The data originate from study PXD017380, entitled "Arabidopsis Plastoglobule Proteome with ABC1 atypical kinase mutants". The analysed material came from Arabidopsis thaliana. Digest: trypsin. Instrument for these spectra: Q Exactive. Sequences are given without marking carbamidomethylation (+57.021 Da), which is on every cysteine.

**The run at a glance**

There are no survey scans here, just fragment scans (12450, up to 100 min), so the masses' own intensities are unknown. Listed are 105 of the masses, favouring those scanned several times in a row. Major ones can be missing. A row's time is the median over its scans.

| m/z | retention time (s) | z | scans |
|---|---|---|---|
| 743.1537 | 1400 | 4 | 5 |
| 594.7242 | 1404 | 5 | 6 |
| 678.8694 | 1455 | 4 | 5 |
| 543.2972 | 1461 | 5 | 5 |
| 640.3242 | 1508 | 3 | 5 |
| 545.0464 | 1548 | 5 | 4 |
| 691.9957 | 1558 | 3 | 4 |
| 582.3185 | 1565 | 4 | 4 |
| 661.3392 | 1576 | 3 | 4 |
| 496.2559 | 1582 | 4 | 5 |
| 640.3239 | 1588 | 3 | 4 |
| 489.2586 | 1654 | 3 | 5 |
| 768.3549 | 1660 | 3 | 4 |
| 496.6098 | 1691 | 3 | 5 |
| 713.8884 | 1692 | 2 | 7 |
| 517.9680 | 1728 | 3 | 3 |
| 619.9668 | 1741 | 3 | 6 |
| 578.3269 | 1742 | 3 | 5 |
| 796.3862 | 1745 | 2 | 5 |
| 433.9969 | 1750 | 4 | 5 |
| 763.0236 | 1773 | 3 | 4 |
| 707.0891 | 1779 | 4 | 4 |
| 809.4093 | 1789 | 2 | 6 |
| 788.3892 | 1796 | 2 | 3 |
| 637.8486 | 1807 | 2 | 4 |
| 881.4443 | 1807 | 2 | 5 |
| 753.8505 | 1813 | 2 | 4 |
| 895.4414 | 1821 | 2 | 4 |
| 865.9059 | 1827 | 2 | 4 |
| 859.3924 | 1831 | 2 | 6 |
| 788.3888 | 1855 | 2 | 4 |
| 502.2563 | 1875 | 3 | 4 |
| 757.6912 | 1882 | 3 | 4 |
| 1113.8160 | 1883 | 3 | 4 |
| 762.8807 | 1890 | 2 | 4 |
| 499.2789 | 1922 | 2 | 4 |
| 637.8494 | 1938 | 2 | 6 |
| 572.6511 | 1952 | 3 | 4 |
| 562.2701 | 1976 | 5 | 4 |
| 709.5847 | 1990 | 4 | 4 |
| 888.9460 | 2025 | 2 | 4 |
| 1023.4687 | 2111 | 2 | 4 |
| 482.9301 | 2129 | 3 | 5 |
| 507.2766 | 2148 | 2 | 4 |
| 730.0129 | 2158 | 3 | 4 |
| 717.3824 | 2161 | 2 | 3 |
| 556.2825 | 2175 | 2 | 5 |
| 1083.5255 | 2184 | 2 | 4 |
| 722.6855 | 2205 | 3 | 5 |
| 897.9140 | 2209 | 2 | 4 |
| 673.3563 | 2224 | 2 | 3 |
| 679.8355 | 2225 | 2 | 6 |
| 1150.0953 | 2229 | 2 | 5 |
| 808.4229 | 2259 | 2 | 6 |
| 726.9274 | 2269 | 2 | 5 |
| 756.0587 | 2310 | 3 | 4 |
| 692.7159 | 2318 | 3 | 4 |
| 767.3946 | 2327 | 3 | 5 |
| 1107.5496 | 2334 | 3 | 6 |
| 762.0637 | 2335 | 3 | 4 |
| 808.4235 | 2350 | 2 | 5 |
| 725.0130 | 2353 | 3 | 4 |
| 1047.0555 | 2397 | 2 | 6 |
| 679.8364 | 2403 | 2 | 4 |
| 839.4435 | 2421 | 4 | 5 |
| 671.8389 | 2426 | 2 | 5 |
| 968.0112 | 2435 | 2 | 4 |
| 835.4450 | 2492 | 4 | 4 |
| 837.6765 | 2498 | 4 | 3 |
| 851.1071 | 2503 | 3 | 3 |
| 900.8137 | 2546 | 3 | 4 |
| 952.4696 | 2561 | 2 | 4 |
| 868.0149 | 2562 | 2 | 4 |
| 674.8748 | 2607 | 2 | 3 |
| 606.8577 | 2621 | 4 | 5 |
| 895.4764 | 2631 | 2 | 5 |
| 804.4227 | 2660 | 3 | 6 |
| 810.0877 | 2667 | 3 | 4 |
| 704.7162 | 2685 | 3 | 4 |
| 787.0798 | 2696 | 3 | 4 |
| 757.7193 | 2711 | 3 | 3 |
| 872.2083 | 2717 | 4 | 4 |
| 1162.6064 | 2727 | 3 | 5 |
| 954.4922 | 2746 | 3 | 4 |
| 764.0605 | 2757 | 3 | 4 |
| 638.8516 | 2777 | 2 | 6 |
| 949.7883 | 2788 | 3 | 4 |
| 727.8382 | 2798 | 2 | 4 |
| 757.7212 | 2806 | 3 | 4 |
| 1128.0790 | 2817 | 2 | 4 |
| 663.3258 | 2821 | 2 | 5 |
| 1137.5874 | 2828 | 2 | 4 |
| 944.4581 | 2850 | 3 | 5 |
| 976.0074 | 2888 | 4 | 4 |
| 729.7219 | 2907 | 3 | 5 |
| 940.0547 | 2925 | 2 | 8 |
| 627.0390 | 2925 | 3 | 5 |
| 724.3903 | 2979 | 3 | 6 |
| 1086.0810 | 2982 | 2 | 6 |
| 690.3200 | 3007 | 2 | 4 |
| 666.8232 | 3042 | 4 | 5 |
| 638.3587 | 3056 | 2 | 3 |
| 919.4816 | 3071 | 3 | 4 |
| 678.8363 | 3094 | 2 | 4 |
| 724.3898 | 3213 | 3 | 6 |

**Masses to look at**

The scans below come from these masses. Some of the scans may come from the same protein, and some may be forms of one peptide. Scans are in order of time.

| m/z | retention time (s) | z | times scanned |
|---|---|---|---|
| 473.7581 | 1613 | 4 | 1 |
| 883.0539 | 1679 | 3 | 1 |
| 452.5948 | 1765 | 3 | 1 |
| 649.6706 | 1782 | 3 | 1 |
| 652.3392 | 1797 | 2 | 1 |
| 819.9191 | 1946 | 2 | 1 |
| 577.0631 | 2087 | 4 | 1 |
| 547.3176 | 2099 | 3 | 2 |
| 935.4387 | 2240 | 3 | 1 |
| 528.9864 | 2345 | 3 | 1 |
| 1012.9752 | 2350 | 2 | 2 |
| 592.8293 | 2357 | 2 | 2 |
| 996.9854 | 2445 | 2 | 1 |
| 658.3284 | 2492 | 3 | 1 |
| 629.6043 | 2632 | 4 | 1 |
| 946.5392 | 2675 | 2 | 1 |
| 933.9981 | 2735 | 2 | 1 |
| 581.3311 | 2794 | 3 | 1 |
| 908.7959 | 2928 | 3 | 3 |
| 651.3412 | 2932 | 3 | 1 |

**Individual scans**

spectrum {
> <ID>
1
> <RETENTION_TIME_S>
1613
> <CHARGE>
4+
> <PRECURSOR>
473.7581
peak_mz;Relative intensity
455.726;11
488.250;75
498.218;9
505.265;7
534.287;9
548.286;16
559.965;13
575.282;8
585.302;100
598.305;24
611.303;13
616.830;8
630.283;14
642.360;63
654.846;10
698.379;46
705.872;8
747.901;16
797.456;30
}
Call: GKPVTTLTCHVLPPESR [fairly high]
Source protein: DNA gyrase subunit B, chloroplastic (GYRBC, Q9SS38)
Peak annotations: y4 at 488.250, int TCHV at 498.218, b10²⁺ at 548.286, y5 at 585.302, y10²⁺ at 598.305, y11²⁺ at 654.846, y6 at 698.379, y7 at 797.456

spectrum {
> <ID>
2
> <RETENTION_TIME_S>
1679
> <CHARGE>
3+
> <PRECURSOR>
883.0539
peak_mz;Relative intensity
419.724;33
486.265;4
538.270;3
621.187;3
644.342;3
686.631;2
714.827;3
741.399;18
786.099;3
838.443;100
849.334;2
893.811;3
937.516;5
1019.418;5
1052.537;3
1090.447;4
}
Call: MYQGGEAGGPAAGGM(ox)DEDVPPSAGGAGPK [medium] / M(ox)YQGGEAGGPAAGGMDEDVPPSAGGAGPK [very low]
Source protein: Heat shock 70 kDa protein 3 (HSP70-3, O65719)
Peak annotations for the leading candidate: y10²⁺ at 419.724, y6 at 486.265, y8 at 644.342, y9 at 741.399, y10 at 838.443, y11 at 937.516, b11 at 1019.418, y12 at 1052.537, b12 at 1090.447

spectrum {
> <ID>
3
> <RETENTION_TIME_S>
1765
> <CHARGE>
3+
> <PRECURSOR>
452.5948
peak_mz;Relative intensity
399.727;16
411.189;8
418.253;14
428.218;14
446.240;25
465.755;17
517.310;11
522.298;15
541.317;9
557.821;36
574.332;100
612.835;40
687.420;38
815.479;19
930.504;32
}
Call: IQALDQLGVDRK [high]
Source protein: Protein ACTIVITY OF BC1 COMPLEX KINASE 8, chloroplastic (ABC1K8, Q93Y08)
Peak annotations: y7-NH3²⁺ at 399.727, int QALD at 428.218, y8²⁺ at 465.755, y4 at 517.310, y9²⁺ at 522.298, y10²⁺ at 557.821, y5 at 574.332, y11-H2O²⁺ at 612.835, y6 at 687.420, y7 at 815.479, y8 at 930.504

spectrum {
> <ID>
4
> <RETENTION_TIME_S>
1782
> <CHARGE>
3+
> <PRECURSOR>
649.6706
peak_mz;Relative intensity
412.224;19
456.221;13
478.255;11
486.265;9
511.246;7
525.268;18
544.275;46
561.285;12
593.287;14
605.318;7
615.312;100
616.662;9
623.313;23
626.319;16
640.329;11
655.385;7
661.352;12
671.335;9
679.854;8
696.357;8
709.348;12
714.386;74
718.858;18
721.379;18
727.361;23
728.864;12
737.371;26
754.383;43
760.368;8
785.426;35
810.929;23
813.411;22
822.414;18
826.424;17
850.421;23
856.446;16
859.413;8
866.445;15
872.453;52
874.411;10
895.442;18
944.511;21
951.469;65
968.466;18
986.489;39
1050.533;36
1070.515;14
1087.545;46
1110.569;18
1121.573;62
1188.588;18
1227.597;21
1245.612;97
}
Call: TPQLADTVAVTEKDTETK [high]
Source protein: DEK domain-containing chromatin-associated protein 1 (DEK1, Q9SMM8)
Peak annotations: y4 at 478.255, int PQLAD at 525.268, y10²⁺ at 561.285, y5 at 593.287, b6 at 626.319, y12²⁺ at 661.352, b7-H2O at 709.348, y13²⁺ at 718.858, y6 at 721.379, b7 at 727.361, y14²⁺ at 754.383, y15²⁺ at 810.929, b8 at 826.424, y7 at 850.421, y16-NH3²⁺ at 866.445, y8 at 951.469, y9 at 1050.533, y10 at 1121.573

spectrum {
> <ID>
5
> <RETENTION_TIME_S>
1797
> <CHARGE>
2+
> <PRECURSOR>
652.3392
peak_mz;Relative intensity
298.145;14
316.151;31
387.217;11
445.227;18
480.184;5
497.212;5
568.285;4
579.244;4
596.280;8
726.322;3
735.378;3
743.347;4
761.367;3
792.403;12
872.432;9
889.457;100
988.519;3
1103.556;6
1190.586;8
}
Call: ISDVPGGNGNVFK [high]
Source protein: Probable methyltransferase PMT21 (ERD3, Q94II3)
Peak annotations: b3-H2O at 298.145, b3 at 316.151, y9²⁺ at 445.227, int PGGNGN at 497.212, y7 at 735.378, y8 at 792.403, y9-NH3 at 872.432, y9 at 889.457, y10 at 988.519, y11 at 1103.556, y12 at 1190.586

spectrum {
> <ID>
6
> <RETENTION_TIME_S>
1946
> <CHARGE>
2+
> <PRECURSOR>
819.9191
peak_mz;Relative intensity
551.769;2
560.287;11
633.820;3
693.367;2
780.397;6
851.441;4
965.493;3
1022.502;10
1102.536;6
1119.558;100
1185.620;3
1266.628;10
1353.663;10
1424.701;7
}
Call: ITASFPGNASYNIQR [high]
Source protein: DNA gyrase subunit B, chloroplastic (GYRBC, Q9SS38)
Peak annotations: y10-NH3²⁺ at 551.769, y10²⁺ at 560.287, y11²⁺ at 633.820, y5 at 693.367, y6 at 780.397, y7 at 851.441, y8 at 965.493, y9 at 1022.502, y10-NH3 at 1102.536, y10 at 1119.558, y11 at 1266.628, y12 at 1353.663, y13 at 1424.701

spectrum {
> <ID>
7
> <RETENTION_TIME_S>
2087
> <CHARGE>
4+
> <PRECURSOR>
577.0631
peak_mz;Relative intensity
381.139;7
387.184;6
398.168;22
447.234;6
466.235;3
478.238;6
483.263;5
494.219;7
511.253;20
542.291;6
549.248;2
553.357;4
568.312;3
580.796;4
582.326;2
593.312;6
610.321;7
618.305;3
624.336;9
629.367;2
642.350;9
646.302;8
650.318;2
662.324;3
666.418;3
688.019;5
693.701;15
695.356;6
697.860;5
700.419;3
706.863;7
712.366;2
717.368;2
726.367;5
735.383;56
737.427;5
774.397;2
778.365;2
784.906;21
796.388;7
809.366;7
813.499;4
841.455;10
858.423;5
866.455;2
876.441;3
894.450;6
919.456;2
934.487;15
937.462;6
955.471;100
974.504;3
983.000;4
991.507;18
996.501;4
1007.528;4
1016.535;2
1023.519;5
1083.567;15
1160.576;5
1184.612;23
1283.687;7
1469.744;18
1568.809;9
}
Call: IIPNGEIVGEVTKPYTFHYK [medium] / ILPNGEIVGEVTKPYTFHYK [very low]
Source protein: DNA-directed RNA polymerase subunit beta' (rpoC1, P56763)
Peak annotations for the leading candidate: int PNGE at 398.168, y3 at 447.234, y7²⁺ at 478.238, int PNGEI at 511.253, y8²⁺ at 542.291, int YTFH at 549.248, int PNGEIV at 610.321, b6 at 624.336, y10²⁺ at 642.350, int PYTFH at 646.302, y18³⁺ at 693.701, y5 at 695.356, y11-H2O²⁺ at 697.860, y11²⁺ at 706.863, y12-H2O²⁺ at 726.367, y12²⁺ at 735.383, b7 at 737.427, y13²⁺ at 784.906, int PYTFHY at 809.366, y14²⁺ at 841.455, y6 at 858.423, y16²⁺ at 934.487, y7-H2O at 937.462, y7 at 955.471, y17-NH3²⁺ at 983.000, y17²⁺ at 991.507, y8 at 1083.567, y9 at 1184.612, y10 at 1283.687, y12 at 1469.744, y13 at 1568.809

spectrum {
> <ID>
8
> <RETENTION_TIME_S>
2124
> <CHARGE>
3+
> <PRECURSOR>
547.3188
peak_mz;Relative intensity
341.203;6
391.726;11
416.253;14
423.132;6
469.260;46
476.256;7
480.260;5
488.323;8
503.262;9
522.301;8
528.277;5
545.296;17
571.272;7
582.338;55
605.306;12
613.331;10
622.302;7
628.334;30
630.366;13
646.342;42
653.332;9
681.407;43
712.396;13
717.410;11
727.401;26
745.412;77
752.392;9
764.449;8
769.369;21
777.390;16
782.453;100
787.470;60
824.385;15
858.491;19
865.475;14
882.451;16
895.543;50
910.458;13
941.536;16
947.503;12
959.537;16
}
Call: KSSLETVLTVLHAGGK [high]
Source protein: DNA gyrase subunit B, chloroplastic (GYRBC, Q9SS38) (or a close relative)
Peak annotations: y7²⁺ at 341.203, y8²⁺ at 391.726, b4 at 416.253, y5 at 469.260, b5-NH3 at 528.277, b5 at 545.296, y6 at 582.338, b6-H2O at 628.334, b6 at 646.342, y7 at 681.407, b7-H2O at 727.401, b7 at 745.412, y8-H2O at 764.449, y8 at 782.453, b8 at 858.491, y9 at 895.543, b9-H2O at 941.536, b9 at 959.537

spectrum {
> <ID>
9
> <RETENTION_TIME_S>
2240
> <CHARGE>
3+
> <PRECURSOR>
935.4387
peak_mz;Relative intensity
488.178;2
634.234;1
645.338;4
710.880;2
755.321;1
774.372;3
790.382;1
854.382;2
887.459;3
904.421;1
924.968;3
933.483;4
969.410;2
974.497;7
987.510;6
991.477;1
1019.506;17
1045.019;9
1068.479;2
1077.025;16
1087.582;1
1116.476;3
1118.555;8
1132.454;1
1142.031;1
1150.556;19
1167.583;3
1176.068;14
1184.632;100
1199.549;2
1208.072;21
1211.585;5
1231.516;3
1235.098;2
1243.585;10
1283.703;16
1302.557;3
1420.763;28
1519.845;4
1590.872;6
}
Call: GFNADFDGDQM(ox)AVHVPLSLEAQAEAR [high]
Source protein: DNA-directed RNA polymerase subunit beta' (rpoC1, P56763)
Peak annotations: b5-NH3 at 488.178, y6 at 645.338, y13²⁺ at 710.880, y7 at 774.372, y8 at 887.459, y17-NH3²⁺ at 924.968, y17²⁺ at 933.483, y9 at 974.497, y19-CH4SO²⁺ at 987.510, y19²⁺ at 1019.506, y20-CH4SO²⁺ at 1045.019, y20²⁺ at 1077.025, y10 at 1087.582, y21-CH4SO²⁺ at 1118.555, y21-NH3²⁺ at 1142.031, y21²⁺ at 1150.556, y22-CH4SO²⁺ at 1176.068, y11 at 1184.632, y22-NH3²⁺ at 1199.549, y22²⁺ at 1208.072, y23-CH4SO²⁺ at 1211.585, y23²⁺ at 1243.585, y12 at 1283.703, y13 at 1420.763, y14 at 1519.845, y15 at 1590.872

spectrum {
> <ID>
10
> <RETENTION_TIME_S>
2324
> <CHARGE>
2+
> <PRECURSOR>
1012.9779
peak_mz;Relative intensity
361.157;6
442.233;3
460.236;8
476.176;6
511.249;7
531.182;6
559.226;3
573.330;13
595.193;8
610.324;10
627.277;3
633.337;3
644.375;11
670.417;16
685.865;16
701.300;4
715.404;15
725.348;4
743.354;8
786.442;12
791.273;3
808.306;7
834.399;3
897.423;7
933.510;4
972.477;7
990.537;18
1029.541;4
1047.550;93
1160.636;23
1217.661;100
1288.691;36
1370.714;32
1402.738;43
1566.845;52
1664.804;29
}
Call: NVM(ox)DM(ox)NAGLGGFAAALESPK [high]
Source protein: Probable methyltransferase PMT14 (At4g18030, Q94EJ6)
Peak annotations: b3 at 361.157, y4-H2O at 442.233, y4 at 460.236, b4 at 476.176, y5 at 573.330, y6 at 644.375, y7 at 715.404, y8 at 786.442, b7-NH3 at 791.273, b7 at 808.306, y18-H2O²⁺ at 897.423, y9 at 933.510, y10 at 990.537, y11-H2O at 1029.541, y11 at 1047.550, y12 at 1160.636, y13 at 1217.661, y14 at 1288.691, y15 at 1402.738, y17 at 1664.804

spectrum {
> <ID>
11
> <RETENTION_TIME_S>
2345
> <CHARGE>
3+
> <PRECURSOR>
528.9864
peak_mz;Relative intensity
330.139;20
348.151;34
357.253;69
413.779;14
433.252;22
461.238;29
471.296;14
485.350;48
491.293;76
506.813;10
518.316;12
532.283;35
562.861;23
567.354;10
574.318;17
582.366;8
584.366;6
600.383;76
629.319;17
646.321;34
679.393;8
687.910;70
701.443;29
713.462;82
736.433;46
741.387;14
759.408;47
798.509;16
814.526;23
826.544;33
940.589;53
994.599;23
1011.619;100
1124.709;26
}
Call: LPSYIANLLDKPLK [high]
Source protein: DNA-directed RNA polymerase subunit beta' (rpoC1, P56763)
Peak annotations: y3 at 357.253, y7²⁺ at 413.779, b4 at 461.238, y4 at 485.350, y13³⁺ at 491.293, int PSYIA at 532.283, y10²⁺ at 562.861, b5 at 574.318, y5-H2O at 582.366, y5 at 600.383, int PSYIAN at 646.321, y12-NH3²⁺ at 679.393, y12²⁺ at 687.910, y6 at 713.462, y13²⁺ at 736.433, b7-H2O at 741.387, b7 at 759.408, y7 at 826.544, y8 at 940.589, y9-NH3 at 994.599, y9 at 1011.619, y10 at 1124.709

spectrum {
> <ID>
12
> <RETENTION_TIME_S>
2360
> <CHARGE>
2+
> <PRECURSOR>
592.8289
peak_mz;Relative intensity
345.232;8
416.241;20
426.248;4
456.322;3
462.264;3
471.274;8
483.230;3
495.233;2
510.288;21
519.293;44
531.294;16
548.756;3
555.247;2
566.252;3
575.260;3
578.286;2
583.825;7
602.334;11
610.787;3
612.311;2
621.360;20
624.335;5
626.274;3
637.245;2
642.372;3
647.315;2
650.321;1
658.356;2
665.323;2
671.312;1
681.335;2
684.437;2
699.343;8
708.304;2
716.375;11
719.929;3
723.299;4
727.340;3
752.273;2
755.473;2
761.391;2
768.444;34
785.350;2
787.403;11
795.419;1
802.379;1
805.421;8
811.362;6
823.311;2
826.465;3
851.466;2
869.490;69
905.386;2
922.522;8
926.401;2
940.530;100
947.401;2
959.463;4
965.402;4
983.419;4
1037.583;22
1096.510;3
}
Call: FPATFTFVVR [high]
Source protein: Protein ACTIVITY OF BC1 COMPLEX KINASE 8, chloroplastic (ABC1K8, Q93Y08)
Peak annotations: y7-H2O²⁺ at 426.248, y9-H2O²⁺ at 510.288, y9²⁺ at 519.293, precursor-H2O²⁺ at 583.825, b6-H2O at 647.315, b6 at 665.323, y6 at 768.444, y7-H2O at 851.466, y7 at 869.490, y8-H2O at 922.522, y8 at 940.530, y9 at 1037.583

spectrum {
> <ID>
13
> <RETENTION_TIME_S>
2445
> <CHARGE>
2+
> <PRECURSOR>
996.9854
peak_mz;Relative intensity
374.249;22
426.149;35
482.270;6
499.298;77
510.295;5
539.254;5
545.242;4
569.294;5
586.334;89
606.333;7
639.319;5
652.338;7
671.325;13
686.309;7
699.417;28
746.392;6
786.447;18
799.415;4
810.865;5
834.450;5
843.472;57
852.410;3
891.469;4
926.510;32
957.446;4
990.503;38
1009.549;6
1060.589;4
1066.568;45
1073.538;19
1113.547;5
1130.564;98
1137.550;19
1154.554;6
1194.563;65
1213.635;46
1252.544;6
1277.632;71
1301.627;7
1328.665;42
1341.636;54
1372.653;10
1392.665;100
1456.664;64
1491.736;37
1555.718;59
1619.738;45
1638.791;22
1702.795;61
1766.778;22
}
Call: LIFYDFGM(ox)M(ox)GSISPNIR [high]
Source protein: Protein ACTIVITY OF BC1 COMPLEX KINASE 8, chloroplastic (ABC1K8, Q93Y08)
Peak annotations: b3 at 374.249, y4-NH3 at 482.270, y4 at 499.298, int IFYD at 539.254, y5-NH3 at 569.294, y5 at 586.334, y12-CH4SO²⁺ at 639.319, b5 at 652.338, y12²⁺ at 671.325, y6 at 699.417, y7 at 786.447, b6 at 799.415, y8 at 843.472, y9-CH4SO at 926.510, y9 at 990.503, y11-CH4SO at 1130.564, y10 at 1137.550, y11 at 1194.563, y12-CH4SO at 1277.632, y12 at 1341.636, y13-CH4SO at 1392.665, y13 at 1456.664, y14 at 1619.738, y15-CH4SO at 1702.795, y15 at 1766.778

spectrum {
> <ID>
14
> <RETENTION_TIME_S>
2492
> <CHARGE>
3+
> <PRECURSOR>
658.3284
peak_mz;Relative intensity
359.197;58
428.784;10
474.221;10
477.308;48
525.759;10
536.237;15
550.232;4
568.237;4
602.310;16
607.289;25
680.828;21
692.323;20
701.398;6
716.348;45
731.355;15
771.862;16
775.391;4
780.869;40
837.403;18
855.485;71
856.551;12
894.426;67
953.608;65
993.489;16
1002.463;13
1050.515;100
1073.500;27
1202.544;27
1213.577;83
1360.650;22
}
Call: EGLLEAFYGVYEKDPDK [high]
Source protein: Protein ACTIVITY OF BC1 COMPLEX KINASE 8, chloroplastic (ABC1K8, Q93Y08)
Peak annotations: y3 at 359.197, y4 at 474.221, y9²⁺ at 525.759, int YEKD at 536.237, y5 at 602.310, y10²⁺ at 607.289, y11²⁺ at 680.828, y12²⁺ at 716.348, y6 at 731.355, y13-H2O²⁺ at 771.862, y13²⁺ at 780.869, y14²⁺ at 837.403, y7 at 894.426, y8 at 993.489, y9 at 1050.515, y10 at 1213.577, y11 at 1360.650

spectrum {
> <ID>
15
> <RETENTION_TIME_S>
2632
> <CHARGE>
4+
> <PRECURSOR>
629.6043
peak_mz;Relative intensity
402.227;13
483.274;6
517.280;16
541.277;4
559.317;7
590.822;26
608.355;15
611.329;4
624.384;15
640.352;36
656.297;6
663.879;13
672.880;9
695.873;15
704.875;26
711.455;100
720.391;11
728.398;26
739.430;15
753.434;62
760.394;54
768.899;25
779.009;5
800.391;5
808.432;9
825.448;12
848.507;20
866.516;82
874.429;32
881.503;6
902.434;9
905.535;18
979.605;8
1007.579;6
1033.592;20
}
Call: KPIVWEILQEVM(ox)QGHPVLLNR [high]
Source protein: DNA-directed RNA polymerase subunit beta' (rpoC1, P56763)
Peak annotations: y10²⁺ at 590.822, y11-CH4SO²⁺ at 608.355, b5 at 624.384, y11²⁺ at 640.352, y12-CH4SO²⁺ at 672.880, y12-H2O²⁺ at 695.873, y12²⁺ at 704.875, y6 at 711.455, b6 at 753.434, y13-NH3²⁺ at 760.394, y13²⁺ at 768.899, y14²⁺ at 825.448, y7 at 848.507, b7 at 866.516, y8 at 905.535, b8 at 979.605, y9 at 1033.592

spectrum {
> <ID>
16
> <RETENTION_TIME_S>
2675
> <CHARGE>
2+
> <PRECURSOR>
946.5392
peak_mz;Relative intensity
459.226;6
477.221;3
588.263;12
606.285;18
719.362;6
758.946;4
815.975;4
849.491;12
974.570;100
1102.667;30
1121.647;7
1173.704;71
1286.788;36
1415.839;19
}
Call: FDITEIAKPYALELLR [fairly high]
Source protein: Protein ACTIVITY OF BC1 COMPLEX KINASE 8, chloroplastic (ABC1K8, Q93Y08)
Peak annotations: b4-H2O at 459.226, b5-H2O at 588.263, b5 at 606.285, b6 at 719.362, y13²⁺ at 758.946, y8 at 974.570, y9 at 1102.667, y10 at 1173.704, y11 at 1286.788, y12 at 1415.839

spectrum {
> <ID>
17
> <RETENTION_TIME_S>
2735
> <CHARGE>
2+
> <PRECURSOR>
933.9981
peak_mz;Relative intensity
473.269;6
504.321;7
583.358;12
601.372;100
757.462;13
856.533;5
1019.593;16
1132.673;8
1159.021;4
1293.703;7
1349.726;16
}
Call: ALFDAGCIYVGVPPLFK [fairly high]
Source protein: DNA gyrase subunit B, chloroplastic (GYRBC, Q9SS38) (or a close relative)
Peak annotations: y4 at 504.321, y5 at 601.372, y7 at 757.462, y8 at 856.533, y9 at 1019.593, y10 at 1132.673, y12 at 1349.726

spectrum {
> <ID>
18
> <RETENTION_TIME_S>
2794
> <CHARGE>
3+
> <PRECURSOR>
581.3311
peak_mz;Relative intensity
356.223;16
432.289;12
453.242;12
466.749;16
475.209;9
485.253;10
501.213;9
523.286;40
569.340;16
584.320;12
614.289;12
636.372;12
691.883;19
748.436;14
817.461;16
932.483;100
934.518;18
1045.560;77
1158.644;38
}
Call: EVLELLLDTFHVVSK [high]
Source protein: Conserved oligomeric Golgi complex subunit 2 (AT9943_LOCUS16582, A0A7G2F0N3)
Peak annotations: y4 at 432.289, b4-H2O at 453.242, y8²⁺ at 466.749, int TFHV at 485.253, y9²⁺ at 523.286, y5 at 569.340, b5 at 584.320, y11²⁺ at 636.372, y12-H2O²⁺ at 691.883, y13-H2O²⁺ at 748.436, y7 at 817.461, y8 at 932.483, y9 at 1045.560, y10 at 1158.644

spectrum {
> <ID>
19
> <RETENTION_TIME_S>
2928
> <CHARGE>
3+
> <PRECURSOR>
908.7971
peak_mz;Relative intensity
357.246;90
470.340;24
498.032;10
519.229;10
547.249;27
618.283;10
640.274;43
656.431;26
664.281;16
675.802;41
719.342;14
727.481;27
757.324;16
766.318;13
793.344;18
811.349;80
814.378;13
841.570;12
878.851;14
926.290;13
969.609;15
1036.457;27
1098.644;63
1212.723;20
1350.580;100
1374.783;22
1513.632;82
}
Call: FPGGGTM(ox)FPQGADAYIEELASVIPIK [fairly high]
Source protein: Probable methyltransferase PMT14 (At4g18030, Q94EJ6)
Peak annotations: y3 at 357.246, y4 at 470.340, y6 at 656.431, b7 at 664.281, y7 at 727.481, b8-H2O at 793.344, b8 at 811.349, y9 at 969.609, b10 at 1036.457, y10 at 1098.644, b14 at 1350.580, y12 at 1374.783, b15 at 1513.632

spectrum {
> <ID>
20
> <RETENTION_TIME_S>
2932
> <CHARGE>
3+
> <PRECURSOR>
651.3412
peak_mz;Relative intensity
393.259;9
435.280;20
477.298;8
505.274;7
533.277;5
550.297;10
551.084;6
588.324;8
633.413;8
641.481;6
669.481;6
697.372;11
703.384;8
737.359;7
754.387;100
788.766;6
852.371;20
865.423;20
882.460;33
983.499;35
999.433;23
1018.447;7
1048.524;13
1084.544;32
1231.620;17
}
Call: YSIPLFFTTQGFDIFR [high]
Source protein: DNA-directed RNA polymerase subunit beta' (rpoC1, P56763)
Peak annotations: y3 at 435.280, y4-NH3 at 533.277, y4 at 550.297, y5 at 697.372, b6-H2O at 703.384, y6-NH3 at 737.359, y6 at 754.387, y7-NH3 at 865.423, y7 at 882.460, y8 at 983.499, y9 at 1084.544, y10 at 1231.620

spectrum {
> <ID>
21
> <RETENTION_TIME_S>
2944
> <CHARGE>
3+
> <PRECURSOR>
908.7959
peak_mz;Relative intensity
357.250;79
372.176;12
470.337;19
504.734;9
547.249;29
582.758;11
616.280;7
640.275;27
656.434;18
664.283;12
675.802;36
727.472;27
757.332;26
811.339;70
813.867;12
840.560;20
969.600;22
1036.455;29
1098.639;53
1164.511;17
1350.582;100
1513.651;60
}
The same precursor as scan 19 and at about the same time. Recurring here: scan 19's b14, b15, y3, y4, y6, y7, y9 and y10.
Call: FPGGGTM(ox)FPQGADAYIEELASVIPIK [fairly high] / PFGGGTM(ox)FPQGADAYIEELASVIPIK [very low]
Source protein: Probable methyltransferase PMT14 (At4g18030, Q94EJ6)
Peak annotations for the leading candidate: y3 at 357.250, int IEE at 372.176, y4 at 470.337, y6 at 656.434, b7 at 664.283, y7 at 727.472, b8 at 811.339, y8 at 840.560, y9 at 969.600, b10 at 1036.455, y10 at 1098.639, b12 at 1164.511, b14 at 1350.582, b15 at 1513.651

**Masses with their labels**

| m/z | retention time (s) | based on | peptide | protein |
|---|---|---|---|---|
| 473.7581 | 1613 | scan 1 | GKPVTTLTCHVLPPESR | GYRBC |
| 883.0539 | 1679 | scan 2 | MYQGGEAGGPAAGGM(ox)DEDVPPSAGGAGPK (site uncertain) | HSP70-3 |
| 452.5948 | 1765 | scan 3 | IQALDQLGVDRK | ABC1K8 |
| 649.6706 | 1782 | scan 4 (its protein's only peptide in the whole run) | TPQLADTVAVTEKDTETK | DEK1 (rests on one peptide) |
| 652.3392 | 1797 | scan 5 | ISDVPGGNGNVFK | ERD3 |
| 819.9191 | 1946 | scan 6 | ITASFPGNASYNIQR | GYRBC |
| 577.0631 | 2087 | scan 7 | IIPNGEIVGEVTKPYTFHYK (I or L uncertain) | rpoC1 |
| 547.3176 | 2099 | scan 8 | KSSLETVLTVLHAGGK | GYRBC (or a close relative) |
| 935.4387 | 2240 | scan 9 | GFNADFDGDQM(ox)AVHVPLSLEAQAEAR | rpoC1 |
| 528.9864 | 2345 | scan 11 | LPSYIANLLDKPLK | rpoC1 |
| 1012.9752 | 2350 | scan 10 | NVM(ox)DM(ox)NAGLGGFAAALESPK | At4g18030 |
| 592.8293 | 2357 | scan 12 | FPATFTFVVR | ABC1K8 |
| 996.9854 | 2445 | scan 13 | LIFYDFGM(ox)M(ox)GSISPNIR | ABC1K8 |
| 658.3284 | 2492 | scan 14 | EGLLEAFYGVYEKDPDK | ABC1K8 |
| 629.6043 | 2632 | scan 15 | KPIVWEILQEVM(ox)QGHPVLLNR | rpoC1 |
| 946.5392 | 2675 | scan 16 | FDITEIAKPYALELLR | ABC1K8 |
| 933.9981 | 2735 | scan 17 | ALFDAGCIYVGVPPLFK | GYRBC (or a close relative) |
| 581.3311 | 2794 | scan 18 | EVLELLLDTFHVVSK | Conserved oligomeric Golgi complex subunit 2 (A0A7G2F0N3) |
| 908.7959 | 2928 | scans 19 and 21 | FPGGGTM(ox)FPQGADAYIEELASVIPIK | At4g18030 |
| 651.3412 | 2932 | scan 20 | YSIPLFFTTQGFDIFR | rpoC1 |

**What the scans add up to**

- Scans 1, 6, 8 and 17: 4 peptides of DNA gyrase subunit B, chloroplastic (GYRBC, Q9SS38). These scans cover residues 171-186, 233-249, 613-629 and 648-662 of its 730 residues. 2 of the peptides could also come from a close relative.
- Scans 3, 12, 13, 14 and 16: 5 peptides of Protein ACTIVITY OF BC1 COMPLEX KINASE 8, chloroplastic (ABC1K8, Q93Y08). These scans cover residues 418-429, 468-501, 589-598 and 614-629 of its 761 residues.
- Scans 7, 9, 11, 15 and 20: 5 peptides of DNA-directed RNA polymerase subunit beta' (rpoC1, P56763). These scans cover residues 27-46, 122-135, 173-188, 434-454 and 485-510 of its 680 residues.
- Scans 10, 19 and 21: 2 peptides of Probable methyltransferase PMT14 (At4g18030, Q94EJ6). These scans cover residues 178-203 and 462-481 of its 621 residues.